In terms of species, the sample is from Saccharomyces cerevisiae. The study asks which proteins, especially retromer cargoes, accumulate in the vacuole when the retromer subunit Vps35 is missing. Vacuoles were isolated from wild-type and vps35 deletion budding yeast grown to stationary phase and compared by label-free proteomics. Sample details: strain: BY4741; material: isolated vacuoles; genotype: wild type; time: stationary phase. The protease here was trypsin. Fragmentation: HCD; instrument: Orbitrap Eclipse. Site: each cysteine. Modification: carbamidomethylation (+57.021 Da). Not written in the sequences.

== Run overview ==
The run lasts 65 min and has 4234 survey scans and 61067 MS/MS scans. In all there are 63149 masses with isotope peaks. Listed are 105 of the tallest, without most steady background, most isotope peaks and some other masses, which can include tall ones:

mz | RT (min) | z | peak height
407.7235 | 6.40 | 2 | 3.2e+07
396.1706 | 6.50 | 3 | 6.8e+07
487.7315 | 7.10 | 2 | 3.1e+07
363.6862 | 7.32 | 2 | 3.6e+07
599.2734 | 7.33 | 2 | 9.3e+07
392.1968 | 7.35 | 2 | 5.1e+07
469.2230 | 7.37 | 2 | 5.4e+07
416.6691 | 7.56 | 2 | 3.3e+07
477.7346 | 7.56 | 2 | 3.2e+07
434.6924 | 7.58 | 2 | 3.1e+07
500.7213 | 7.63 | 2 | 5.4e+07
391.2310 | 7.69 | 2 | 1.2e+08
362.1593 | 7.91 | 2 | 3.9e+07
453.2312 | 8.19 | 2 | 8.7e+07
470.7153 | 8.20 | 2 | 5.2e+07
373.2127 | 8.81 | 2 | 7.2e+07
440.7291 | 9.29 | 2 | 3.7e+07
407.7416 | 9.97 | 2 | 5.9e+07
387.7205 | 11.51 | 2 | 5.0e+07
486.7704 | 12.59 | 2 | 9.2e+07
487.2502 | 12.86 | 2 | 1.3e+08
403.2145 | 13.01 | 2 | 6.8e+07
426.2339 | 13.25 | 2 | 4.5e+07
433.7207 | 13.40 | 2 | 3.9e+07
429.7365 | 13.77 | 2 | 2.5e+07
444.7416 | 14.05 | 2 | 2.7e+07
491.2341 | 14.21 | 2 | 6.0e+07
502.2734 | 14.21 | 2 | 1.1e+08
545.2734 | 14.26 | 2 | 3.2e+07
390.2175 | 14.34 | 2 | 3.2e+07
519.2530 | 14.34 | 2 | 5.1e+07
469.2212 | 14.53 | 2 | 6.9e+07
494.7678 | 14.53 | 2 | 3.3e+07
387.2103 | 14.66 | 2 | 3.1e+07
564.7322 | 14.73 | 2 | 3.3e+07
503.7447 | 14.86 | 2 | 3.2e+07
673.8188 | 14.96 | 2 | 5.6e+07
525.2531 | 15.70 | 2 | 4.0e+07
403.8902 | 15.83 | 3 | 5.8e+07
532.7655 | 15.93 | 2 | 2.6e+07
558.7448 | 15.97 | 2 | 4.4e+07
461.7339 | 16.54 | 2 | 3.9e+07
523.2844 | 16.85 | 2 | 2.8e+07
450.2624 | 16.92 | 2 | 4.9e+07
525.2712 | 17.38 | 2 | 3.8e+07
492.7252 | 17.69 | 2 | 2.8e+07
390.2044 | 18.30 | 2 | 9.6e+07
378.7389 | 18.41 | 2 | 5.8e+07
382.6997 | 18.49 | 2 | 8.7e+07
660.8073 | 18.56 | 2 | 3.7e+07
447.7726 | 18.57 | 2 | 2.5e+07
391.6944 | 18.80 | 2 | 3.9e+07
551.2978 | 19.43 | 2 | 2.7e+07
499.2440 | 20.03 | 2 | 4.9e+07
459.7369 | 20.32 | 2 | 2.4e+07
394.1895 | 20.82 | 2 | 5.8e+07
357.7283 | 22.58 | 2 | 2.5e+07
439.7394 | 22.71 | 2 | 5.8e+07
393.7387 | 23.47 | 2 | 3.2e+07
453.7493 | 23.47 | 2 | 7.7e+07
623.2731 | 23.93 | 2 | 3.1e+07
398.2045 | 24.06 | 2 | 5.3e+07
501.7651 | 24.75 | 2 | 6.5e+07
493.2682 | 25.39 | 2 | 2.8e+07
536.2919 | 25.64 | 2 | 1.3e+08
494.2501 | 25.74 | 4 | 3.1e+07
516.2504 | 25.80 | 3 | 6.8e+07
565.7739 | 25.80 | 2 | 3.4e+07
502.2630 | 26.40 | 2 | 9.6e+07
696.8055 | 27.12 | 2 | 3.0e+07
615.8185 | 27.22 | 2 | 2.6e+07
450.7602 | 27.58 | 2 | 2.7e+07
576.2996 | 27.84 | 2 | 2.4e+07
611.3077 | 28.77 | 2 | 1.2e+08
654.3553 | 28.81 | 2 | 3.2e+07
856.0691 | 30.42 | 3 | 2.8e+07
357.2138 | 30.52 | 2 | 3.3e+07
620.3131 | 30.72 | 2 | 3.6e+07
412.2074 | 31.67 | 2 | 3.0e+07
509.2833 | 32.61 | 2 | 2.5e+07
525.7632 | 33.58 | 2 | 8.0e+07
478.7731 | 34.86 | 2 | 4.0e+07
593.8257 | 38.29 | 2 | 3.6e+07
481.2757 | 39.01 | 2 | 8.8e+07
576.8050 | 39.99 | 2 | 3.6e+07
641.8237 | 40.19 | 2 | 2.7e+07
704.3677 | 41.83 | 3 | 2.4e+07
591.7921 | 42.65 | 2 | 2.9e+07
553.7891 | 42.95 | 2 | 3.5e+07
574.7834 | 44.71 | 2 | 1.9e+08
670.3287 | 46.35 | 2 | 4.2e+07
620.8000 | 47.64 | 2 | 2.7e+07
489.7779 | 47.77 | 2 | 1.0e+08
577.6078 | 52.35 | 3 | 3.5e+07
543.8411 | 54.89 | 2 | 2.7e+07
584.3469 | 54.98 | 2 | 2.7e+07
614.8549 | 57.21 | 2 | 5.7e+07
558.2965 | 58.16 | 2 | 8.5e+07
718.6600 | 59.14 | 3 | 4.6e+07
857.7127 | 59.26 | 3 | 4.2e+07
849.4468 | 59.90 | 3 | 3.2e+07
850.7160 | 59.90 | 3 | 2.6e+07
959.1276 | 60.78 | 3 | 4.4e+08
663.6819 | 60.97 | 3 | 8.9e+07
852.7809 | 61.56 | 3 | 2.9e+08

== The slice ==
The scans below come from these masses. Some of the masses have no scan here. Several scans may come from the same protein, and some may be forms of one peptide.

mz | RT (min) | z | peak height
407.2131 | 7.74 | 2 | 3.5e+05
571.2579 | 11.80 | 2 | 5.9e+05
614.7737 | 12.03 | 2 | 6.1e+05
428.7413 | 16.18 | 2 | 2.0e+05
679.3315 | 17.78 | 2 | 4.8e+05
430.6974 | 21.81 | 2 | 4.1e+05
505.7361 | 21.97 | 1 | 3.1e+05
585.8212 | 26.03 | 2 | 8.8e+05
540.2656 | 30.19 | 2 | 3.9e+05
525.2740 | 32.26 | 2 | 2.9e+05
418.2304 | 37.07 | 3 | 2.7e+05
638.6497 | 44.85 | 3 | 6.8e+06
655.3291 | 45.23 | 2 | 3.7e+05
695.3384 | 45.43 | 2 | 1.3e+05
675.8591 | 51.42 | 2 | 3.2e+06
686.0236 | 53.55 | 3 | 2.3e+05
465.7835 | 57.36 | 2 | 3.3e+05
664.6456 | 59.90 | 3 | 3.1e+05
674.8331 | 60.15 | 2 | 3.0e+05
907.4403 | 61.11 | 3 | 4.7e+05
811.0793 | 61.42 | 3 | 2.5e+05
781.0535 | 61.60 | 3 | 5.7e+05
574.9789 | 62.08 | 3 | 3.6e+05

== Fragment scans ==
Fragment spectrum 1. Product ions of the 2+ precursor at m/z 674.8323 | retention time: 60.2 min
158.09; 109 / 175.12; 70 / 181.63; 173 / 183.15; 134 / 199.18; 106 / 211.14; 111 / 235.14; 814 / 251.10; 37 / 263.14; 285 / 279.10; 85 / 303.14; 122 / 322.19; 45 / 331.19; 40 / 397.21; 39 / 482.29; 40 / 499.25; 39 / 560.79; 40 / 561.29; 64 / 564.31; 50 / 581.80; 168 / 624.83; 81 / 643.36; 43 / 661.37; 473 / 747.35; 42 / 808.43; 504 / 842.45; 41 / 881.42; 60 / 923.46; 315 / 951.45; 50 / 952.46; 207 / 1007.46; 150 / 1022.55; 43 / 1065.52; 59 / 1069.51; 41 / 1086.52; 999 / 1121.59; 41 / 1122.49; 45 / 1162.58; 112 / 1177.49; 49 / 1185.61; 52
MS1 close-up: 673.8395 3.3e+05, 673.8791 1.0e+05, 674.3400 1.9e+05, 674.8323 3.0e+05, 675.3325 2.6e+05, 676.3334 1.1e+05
First choice: ILDPYDFYFR (85%)
Peaks accounted for: y_1-NH3 at 158.09; y_1 at 175.12; a_2 at 199.18; y_2 at 322.19; y_5 at 747.35; y_7 at 1007.46; y_8 at 1122.49

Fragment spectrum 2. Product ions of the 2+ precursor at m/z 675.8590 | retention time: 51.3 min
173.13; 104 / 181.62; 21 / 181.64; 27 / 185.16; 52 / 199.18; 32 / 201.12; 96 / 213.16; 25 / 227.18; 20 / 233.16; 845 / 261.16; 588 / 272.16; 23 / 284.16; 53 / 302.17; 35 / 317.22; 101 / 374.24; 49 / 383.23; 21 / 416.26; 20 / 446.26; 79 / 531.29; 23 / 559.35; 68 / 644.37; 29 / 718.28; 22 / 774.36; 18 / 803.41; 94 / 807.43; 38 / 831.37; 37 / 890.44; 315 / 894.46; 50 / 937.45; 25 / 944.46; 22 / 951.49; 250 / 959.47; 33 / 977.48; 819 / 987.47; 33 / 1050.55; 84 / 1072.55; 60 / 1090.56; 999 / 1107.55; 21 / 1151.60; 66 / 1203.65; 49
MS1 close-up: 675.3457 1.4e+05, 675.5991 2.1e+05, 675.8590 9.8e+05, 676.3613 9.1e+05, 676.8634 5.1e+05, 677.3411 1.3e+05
First choice: FLLSSEDIEGLK (99%)
Peaks accounted for: int LS-CO at 173.13; int LL-CO at 199.18; int LS at 201.12; int LL at 227.18; a_2 at 233.16; b_2 at 261.16; y_3 at 317.22; b_3 at 374.24; y_4 at 446.26; y_5 at 559.35; y_7 at 803.41; y_8 at 890.44; y_9-H2O at 959.47; y_9 at 977.48; y_10-H2O at 1072.55; y_10 at 1090.56; y_11 at 1203.65

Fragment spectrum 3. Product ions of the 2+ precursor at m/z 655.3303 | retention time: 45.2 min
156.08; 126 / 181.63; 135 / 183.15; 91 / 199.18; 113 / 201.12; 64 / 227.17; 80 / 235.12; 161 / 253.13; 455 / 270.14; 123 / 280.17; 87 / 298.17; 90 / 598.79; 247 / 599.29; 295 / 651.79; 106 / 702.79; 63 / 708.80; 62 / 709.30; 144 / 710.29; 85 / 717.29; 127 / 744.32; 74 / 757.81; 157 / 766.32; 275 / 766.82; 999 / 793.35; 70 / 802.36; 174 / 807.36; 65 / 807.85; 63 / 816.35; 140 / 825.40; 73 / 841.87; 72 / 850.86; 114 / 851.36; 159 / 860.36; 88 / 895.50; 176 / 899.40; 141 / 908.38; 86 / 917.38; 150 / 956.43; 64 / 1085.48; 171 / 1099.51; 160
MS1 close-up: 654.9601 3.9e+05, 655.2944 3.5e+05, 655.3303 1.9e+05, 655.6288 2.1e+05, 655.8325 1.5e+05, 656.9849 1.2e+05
First choice: no peptide assigned

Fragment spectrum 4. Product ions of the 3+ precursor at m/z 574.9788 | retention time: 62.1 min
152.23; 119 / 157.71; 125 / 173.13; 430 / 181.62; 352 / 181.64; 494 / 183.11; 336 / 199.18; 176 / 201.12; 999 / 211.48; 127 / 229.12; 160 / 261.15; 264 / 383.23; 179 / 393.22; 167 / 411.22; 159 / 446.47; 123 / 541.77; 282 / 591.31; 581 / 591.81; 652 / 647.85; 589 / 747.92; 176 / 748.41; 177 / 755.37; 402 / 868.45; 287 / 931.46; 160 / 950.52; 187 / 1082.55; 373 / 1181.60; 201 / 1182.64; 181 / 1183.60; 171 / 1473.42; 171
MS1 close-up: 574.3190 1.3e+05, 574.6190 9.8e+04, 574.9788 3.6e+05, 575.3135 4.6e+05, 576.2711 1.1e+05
First choice: EVSLIVDVLHDLENK (99%)
Peaks accounted for: a_2 at 201.12; b_2 at 229.12; y_2 at 261.15; b_4-H2O at 411.22; y_9(2+) at 541.77; y_10(2+) at 591.31; y_10(2+) isotope at 591.81; y_11(2+) at 647.85; y_13(2+) at 747.92; y_13(2+) isotope at 748.41; y_6 at 755.37; y_7 at 868.45; y_9 at 1082.55; y_10 at 1181.60

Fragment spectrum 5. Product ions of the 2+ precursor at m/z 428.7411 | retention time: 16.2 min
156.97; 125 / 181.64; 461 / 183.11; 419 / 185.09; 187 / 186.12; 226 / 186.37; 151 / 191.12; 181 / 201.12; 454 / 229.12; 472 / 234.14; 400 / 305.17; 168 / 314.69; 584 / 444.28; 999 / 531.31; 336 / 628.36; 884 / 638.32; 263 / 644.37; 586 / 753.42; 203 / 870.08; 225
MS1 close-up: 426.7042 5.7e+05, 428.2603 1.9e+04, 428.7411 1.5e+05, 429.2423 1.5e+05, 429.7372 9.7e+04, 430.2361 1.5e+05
First choice: LDPSPISK (99%)
Peaks accounted for: int PS at 185.09; a_2 at 201.12; b_2 at 229.12; y_2 at 234.14; y_6(2+) at 314.69; y_4 at 444.28; y_5 at 531.31; y_6 at 628.36

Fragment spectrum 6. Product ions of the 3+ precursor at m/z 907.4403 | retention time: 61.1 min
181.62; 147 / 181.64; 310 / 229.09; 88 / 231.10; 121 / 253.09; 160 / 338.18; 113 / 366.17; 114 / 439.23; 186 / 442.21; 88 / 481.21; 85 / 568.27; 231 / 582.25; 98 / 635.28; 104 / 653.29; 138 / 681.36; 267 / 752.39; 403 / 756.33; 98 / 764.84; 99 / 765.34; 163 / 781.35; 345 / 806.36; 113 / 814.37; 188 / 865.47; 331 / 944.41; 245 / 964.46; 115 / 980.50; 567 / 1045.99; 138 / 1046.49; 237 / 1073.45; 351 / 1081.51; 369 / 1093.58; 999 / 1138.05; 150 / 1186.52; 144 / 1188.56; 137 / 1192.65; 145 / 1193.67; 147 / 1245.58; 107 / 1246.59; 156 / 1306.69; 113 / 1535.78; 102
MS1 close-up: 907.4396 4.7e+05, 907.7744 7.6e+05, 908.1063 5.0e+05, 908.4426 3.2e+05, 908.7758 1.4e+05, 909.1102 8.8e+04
First choice: DHIDTAQYELNNNVLDLALETYR (99%)
Peaks accounted for: int NN at 229.09; int ET at 231.10; b_2 at 253.09; y_2 at 338.18; b_3 at 366.17; y_3 at 439.23; b_4 at 481.21; y_4 at 568.27; b_5 at 582.25; b_6-H2O at 635.28; b_6 at 653.29; y_5 at 681.36; y_6 at 752.39; b_13-NH3(2+) at 756.33; b_13(2+) at 764.84; b_13(2+) isotope at 765.34; b_7 at 781.35; b_14(2+) at 814.37; y_7 at 865.47; b_8 at 944.41; y_8 at 980.50; b_9 at 1073.45; y_9 at 1093.58; b_10 at 1186.52; y_10 at 1192.65; y_11 at 1306.69

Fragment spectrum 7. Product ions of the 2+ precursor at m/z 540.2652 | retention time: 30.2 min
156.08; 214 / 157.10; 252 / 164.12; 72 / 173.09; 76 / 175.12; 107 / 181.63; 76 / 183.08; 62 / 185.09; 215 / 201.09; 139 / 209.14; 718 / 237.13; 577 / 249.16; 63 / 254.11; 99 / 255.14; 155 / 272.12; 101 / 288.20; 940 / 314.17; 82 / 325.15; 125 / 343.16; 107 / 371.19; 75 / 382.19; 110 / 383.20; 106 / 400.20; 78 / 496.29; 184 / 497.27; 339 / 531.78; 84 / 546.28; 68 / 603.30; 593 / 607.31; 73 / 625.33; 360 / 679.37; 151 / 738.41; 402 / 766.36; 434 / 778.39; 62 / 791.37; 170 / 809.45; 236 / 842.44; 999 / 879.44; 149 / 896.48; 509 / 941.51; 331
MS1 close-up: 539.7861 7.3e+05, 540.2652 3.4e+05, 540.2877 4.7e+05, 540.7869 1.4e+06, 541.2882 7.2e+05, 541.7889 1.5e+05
First choice: EALYGGWQR (99%)
Peaks accounted for: a_2 at 173.09; y_1 at 175.12; b_2-H2O at 183.08; b_2 at 201.09; b_3 at 314.17; y_4 at 546.28; y_5 at 603.30; y_6 at 766.36; y_7 at 879.44

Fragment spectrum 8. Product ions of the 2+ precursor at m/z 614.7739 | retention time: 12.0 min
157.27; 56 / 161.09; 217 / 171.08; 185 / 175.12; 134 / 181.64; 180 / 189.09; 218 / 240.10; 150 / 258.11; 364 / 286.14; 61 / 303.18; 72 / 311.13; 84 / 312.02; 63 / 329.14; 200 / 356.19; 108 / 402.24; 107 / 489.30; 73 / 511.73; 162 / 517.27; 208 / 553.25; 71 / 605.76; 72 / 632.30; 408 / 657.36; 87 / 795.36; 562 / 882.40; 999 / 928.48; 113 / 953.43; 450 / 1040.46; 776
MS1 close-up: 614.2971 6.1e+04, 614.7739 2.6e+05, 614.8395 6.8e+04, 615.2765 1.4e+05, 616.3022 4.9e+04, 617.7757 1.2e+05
First choice: STSASYDDVQR (99%)
Peaks accounted for: a_2 at 161.09; b_2-H2O at 171.08; y_1 at 175.12; b_2 at 189.09; b_3-H2O at 258.11; y_2 at 303.18; b_4-H2O at 329.14; y_3 at 402.24; y_9-H2O(2+) at 511.73; y_4 at 517.27; y_5 at 632.30; y_6 at 795.36; y_7 at 882.40; y_8 at 953.43; y_9 at 1040.46

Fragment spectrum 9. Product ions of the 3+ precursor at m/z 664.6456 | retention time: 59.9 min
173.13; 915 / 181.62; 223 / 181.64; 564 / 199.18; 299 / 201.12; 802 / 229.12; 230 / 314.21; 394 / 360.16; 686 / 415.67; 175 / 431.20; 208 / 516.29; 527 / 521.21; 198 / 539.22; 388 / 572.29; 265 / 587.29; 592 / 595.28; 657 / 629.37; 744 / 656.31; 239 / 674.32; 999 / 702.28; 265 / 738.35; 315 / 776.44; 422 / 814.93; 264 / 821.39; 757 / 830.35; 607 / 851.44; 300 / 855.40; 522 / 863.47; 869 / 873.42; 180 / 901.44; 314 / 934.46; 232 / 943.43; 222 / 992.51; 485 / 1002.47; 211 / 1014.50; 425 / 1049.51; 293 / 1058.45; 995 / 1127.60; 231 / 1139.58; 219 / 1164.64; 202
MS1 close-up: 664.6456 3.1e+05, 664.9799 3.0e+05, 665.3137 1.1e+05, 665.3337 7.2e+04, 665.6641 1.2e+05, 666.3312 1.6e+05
First choice: DNHATYQLDLFSGVAHGF (99%)
Peaks accounted for: int LD-CO at 201.12; int LD at 229.12; y_3 at 360.16; b_7(2+) at 415.67; y_4 at 431.20; b_5-H2O at 521.21; b_5 at 539.22; y_6 at 587.29; y_7-H2O at 656.31; y_7 at 674.32; b_6 at 702.28; y_8 at 821.39; b_7 at 830.35; y_16-NH3(2+) at 873.42; y_9 at 934.46; b_8 at 943.43; y_10 at 1049.51; b_9 at 1058.45

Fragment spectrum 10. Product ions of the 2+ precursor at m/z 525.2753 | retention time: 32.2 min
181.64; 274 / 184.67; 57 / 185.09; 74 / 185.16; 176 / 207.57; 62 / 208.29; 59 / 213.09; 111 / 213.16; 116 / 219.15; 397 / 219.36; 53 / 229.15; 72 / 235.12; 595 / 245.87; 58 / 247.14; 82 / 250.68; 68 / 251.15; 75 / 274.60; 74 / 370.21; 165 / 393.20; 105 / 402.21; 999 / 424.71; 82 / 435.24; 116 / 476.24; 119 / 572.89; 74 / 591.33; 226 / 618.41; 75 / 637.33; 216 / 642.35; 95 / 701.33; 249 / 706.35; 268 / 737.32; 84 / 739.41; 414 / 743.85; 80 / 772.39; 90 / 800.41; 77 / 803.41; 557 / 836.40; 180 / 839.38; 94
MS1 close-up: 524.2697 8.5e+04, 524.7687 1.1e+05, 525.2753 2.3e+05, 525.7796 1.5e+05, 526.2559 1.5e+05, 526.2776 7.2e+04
First choice: FVPDGVLM[Oxidation]R (99%)
Peaks accounted for: int PD-CO at 185.09; int VL-CO at 185.16; int PD at 213.09; int VL at 213.16; a_2 at 219.15; b_2 at 247.14; y_7-CH4SO(2+) at 370.21; y_7-H2O(2+) at 393.20; y_7(2+) at 402.21; y_3 at 435.24; y_5 at 591.33; y_6-CH4SO at 642.35; y_6 at 706.35; y_7-CH4SO at 739.41; y_7 at 803.41

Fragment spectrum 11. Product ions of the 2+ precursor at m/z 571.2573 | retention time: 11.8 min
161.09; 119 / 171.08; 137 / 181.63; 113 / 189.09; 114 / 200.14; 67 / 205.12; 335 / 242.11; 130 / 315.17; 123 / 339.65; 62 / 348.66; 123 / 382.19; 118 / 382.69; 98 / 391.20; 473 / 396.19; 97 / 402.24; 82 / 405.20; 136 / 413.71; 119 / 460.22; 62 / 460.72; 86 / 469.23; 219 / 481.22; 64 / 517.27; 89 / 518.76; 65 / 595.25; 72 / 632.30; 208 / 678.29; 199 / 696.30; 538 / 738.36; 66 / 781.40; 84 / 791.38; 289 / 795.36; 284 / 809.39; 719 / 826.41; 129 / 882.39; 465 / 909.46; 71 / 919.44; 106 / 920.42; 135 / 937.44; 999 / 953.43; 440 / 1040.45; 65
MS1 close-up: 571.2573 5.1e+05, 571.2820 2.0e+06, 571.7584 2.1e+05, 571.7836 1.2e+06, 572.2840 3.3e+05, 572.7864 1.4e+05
Relative to scan 8, the neutral mass is about 87.03 Da lighter. Recurring here: scan 8's y_3, y_4, y_5, y_6, y_7, y_8 and y_9.
First choice: TSASYDDVQR (99%)
Peaks accounted for: a_2 at 161.09; b_2-H2O at 171.08; b_2 at 189.09; b_3-H2O at 242.11; y_3 at 402.24; y_4 at 517.27; y_5 at 632.30; y_6 at 795.36; y_7 at 882.39; y_8 at 953.43; y_9 at 1040.45

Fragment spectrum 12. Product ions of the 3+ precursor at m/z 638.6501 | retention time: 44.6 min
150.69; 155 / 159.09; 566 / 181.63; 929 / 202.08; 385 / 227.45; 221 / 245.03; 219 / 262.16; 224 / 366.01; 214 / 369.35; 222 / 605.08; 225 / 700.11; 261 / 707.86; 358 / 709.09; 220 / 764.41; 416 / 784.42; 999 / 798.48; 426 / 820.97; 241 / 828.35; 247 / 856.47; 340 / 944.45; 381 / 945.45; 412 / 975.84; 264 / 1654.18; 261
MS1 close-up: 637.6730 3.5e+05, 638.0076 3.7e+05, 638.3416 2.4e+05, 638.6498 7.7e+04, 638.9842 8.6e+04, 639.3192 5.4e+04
First choice: no reliable match

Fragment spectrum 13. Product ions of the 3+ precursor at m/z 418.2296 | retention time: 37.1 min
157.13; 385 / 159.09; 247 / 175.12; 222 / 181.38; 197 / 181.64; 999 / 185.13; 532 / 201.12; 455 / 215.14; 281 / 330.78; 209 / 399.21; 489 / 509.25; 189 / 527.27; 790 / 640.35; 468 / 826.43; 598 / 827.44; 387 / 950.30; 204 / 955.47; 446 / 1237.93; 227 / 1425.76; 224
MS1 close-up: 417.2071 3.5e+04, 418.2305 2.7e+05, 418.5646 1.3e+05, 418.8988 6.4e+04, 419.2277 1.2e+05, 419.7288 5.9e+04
First choice: IALEWIQSHR (99%)
Peaks accounted for: a_2 at 157.13; imm W at 159.09; y_1 at 175.12; b_2 at 185.13; y_3 at 399.21; y_4-H2O at 509.25; y_4 at 527.27; y_5 at 640.35; y_6 at 826.43; y_7 at 955.47

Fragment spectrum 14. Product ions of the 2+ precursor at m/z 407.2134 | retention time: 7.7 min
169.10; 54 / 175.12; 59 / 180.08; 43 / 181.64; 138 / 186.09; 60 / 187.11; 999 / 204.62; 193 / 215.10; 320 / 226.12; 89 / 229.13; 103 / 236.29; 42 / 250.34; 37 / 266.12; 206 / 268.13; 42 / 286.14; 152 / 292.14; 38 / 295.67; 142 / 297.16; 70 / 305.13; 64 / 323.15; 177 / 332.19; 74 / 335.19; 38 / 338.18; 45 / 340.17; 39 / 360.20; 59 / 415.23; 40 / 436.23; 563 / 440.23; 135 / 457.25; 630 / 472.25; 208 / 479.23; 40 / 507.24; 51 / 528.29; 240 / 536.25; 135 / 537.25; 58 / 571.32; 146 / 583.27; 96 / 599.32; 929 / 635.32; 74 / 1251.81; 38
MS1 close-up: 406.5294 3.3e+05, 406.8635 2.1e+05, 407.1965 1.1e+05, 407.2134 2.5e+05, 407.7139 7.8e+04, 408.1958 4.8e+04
First choice: DVAAPQGR (99%)
Peaks accounted for: int AP at 169.10; y_1 at 175.12; int QG at 186.09; a_2 at 187.11; b_2 at 215.10; int PQ at 226.12; y_4(2+) at 229.13; b_3-H2O at 268.13; b_3 at 286.14; int APQ at 297.16; y_3 at 360.20; y_4-NH3 at 440.23; y_4 at 457.25; y_5 at 528.29; y_6 at 599.32

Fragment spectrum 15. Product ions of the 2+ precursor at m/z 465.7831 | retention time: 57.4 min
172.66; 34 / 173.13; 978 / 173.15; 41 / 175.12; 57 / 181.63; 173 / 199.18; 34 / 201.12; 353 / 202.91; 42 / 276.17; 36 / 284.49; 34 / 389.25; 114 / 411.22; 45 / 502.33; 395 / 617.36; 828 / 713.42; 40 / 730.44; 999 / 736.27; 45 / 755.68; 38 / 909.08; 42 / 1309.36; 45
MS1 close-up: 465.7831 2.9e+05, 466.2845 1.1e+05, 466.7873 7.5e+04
First choice: SLIDLLTR (99%)
Peaks accounted for: a_2 at 173.13; y_1 at 175.12; b_2 at 201.12; y_2 at 276.17; y_3 at 389.25; b_4-H2O at 411.22; y_4 at 502.33; y_5 at 617.36; y_6-NH3 at 713.42; y_6 at 730.44

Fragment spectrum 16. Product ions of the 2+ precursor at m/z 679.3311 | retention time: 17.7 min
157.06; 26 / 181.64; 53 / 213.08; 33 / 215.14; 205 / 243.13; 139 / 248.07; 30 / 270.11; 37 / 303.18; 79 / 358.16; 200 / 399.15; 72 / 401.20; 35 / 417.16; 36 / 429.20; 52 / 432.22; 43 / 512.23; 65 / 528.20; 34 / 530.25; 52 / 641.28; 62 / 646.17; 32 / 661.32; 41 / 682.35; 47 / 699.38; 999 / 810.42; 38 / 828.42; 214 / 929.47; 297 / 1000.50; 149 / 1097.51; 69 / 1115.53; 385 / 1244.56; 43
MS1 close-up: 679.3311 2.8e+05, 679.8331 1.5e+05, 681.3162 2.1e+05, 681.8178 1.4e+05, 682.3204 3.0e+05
First choice: LEDATEPAVEQR (99%)
Peaks accounted for: a_2 at 215.14; b_2 at 243.13; y_2 at 303.18; b_3 at 358.16; a_4 at 401.20; int EDAT at 417.16; b_4 at 429.20; y_3 at 432.22; b_5-H2O at 512.23; b_5 at 530.25; b_6-H2O at 641.28; y_6-NH3 at 682.35; y_6 at 699.38; y_7 at 828.42; y_8 at 929.47; y_9 at 1000.50; y_10-H2O at 1097.51; y_10 at 1115.53; y_11 at 1244.56

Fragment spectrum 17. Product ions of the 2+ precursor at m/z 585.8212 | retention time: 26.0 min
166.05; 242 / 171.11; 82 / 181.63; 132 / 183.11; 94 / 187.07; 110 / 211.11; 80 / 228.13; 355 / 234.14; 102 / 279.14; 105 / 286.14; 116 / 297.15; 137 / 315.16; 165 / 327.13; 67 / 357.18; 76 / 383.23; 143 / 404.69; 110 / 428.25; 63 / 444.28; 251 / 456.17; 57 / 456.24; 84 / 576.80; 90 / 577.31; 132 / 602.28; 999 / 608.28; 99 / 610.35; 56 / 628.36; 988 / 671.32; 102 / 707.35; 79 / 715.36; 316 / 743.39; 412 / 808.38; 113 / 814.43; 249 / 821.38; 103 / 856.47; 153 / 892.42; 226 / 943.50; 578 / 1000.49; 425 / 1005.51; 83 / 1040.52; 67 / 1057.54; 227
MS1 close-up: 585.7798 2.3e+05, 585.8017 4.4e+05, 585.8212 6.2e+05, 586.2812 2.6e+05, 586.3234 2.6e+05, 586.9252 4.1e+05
Compared with scan 5, this peptide measures about 314.16 Da heavier. Shared peaks include scan 5's y_2, y_4 and y_6.
First choice: INSLDPSPISK (99%)
Peaks accounted for: b_2-NH3 at 211.11; b_2 at 228.13; y_2 at 234.14; b_3-H2O at 297.15; b_3 at 315.16; b_4 at 428.25; y_4 at 444.28; parent-NH3(2+) at 577.31; y_6-H2O at 610.35; y_6 at 628.36; y_7 at 743.39; y_8 at 856.47; y_9 at 943.50; y_10-NH3 at 1040.52; y_10 at 1057.54

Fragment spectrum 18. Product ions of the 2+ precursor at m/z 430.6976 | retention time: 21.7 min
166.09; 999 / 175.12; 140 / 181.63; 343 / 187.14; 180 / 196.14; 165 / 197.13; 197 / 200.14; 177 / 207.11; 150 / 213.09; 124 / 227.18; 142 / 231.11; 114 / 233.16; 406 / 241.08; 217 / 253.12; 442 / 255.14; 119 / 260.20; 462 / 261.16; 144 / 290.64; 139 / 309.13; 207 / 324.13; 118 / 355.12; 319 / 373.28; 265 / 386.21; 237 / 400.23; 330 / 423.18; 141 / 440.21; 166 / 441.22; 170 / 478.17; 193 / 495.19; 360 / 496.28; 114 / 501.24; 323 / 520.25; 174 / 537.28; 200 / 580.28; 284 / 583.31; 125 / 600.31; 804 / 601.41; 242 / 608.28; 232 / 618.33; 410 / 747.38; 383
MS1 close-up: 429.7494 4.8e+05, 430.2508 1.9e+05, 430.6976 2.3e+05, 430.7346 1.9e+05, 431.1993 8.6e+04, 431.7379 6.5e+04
First choice: NGHEGISF (95%)
Peaks accounted for: y_1 at 166.09; y_2 at 253.12; b_3 at 309.13; int GHE at 324.13; b_5-NH3 at 478.17; b_5 at 495.19; a_6 at 580.28; b_6 at 608.28

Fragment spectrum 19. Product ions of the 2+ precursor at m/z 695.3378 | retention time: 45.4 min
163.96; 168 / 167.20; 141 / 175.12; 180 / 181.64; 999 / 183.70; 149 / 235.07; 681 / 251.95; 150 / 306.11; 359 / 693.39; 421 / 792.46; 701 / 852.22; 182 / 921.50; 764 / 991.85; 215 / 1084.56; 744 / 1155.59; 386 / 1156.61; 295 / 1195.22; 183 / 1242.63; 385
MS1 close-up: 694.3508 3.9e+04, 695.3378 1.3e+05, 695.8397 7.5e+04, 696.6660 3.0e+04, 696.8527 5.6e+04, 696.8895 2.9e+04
First choice: M[Oxidation]SAYEVELYIR (99%)
Peaks accounted for: y_1 at 175.12; b_2 at 235.07; b_3 at 306.11; y_5 at 693.39; y_6 at 792.46; y_7 at 921.50; y_8 at 1084.56; y_9 at 1155.59; y_10 at 1242.63

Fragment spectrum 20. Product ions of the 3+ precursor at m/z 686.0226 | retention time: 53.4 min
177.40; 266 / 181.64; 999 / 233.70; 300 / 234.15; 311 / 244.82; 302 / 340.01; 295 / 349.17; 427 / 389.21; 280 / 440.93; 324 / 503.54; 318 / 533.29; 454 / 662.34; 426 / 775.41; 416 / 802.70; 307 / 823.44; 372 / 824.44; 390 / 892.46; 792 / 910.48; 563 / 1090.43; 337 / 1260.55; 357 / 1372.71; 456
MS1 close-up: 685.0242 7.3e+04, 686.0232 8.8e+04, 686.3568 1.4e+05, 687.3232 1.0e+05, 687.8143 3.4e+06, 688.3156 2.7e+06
First choice: AIAHPSFVSIEEIEAIDSK (90%)
Peaks accounted for: y_2 at 234.15; y_3 at 349.17; y_5 at 533.29; y_6 at 662.34; y_7 at 775.41; b_8 at 823.44; b_8 isotope at 824.44; b_9-H2O at 892.46; b_9 at 910.48

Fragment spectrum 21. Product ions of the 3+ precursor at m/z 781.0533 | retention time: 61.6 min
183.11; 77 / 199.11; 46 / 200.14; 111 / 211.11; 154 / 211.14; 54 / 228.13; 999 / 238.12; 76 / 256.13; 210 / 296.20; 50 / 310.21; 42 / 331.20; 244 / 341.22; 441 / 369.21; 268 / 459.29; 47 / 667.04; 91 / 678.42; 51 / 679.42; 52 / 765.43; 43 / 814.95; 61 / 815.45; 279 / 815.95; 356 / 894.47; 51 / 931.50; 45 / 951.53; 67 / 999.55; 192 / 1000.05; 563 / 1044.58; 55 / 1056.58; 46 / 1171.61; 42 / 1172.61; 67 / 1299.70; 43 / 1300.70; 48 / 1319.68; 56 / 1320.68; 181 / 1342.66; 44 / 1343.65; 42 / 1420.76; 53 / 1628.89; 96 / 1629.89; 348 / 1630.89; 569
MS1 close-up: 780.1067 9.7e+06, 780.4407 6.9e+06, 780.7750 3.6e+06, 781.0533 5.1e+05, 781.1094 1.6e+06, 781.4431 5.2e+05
First choice: GLVCVENNIGYDLENLSLYR (60%)
Peaks accounted for: y_6 at 765.43; y_7 at 894.47; y_11 at 1342.66

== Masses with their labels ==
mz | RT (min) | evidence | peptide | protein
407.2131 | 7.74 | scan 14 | DVAAPQGR | LAT1
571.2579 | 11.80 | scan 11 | TSASYDDVQR | VTC5
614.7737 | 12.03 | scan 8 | STSASYDDVQR | VTC5
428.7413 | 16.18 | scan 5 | LDPSPISK | VTC5
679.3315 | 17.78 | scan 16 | LEDATEPAVEQR | VTC5
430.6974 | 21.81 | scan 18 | NGHEGISF | VTC5
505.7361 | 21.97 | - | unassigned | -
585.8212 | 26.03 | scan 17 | INSLDPSPISK | VTC5
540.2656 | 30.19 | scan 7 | EALYGGWQR | SCJ1
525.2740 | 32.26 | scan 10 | FVPDGVLM[Oxidation]R | SSM4
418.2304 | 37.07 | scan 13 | IALEWIQSHR | VTC5
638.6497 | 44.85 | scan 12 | unassigned | -
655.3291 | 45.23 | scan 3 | unassigned | -
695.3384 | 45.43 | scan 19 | M[Oxidation]SAYEVELYIR | SSH4
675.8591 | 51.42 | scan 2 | FLLSSEDIEGLK | VTC5
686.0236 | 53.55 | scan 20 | AIAHPSFVSIEEIEAIDSK | AIM2
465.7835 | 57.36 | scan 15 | SLIDLLTR | ZRT3
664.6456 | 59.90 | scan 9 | DNHATYQLDLFSGVAHGF | AIM2
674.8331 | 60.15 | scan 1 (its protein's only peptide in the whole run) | ILDPYDFYFR | KTR2 (rests on one peptide)
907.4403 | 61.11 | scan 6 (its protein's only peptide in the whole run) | DHIDTAQYELNNNVLDLALETYR | GPI8 (rests on one peptide)
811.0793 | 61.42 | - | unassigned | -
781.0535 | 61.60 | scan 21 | GLVCVENNIGYDLENLSLYR (uncertain) | ZRT3, if the peptide is right
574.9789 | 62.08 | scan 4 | EVSLIVDVLHDLENK | VTC5

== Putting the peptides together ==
- Scans 2, 4, 5, 8, 11, 13, 16, 17 and 18: 9 peptides of Vacuole transporter chaperone complex subunit 5 (VTC5, P38966). These scans cover residues 169-176, 187-213, 274-285, 436-456 and 736-746 of its 869 residues.
- Scans 9 and 20: 2 peptides of Protein AIM2 (AIM2, P39721). These scans cover residues 151-169 and 197-214 of its 246 residues.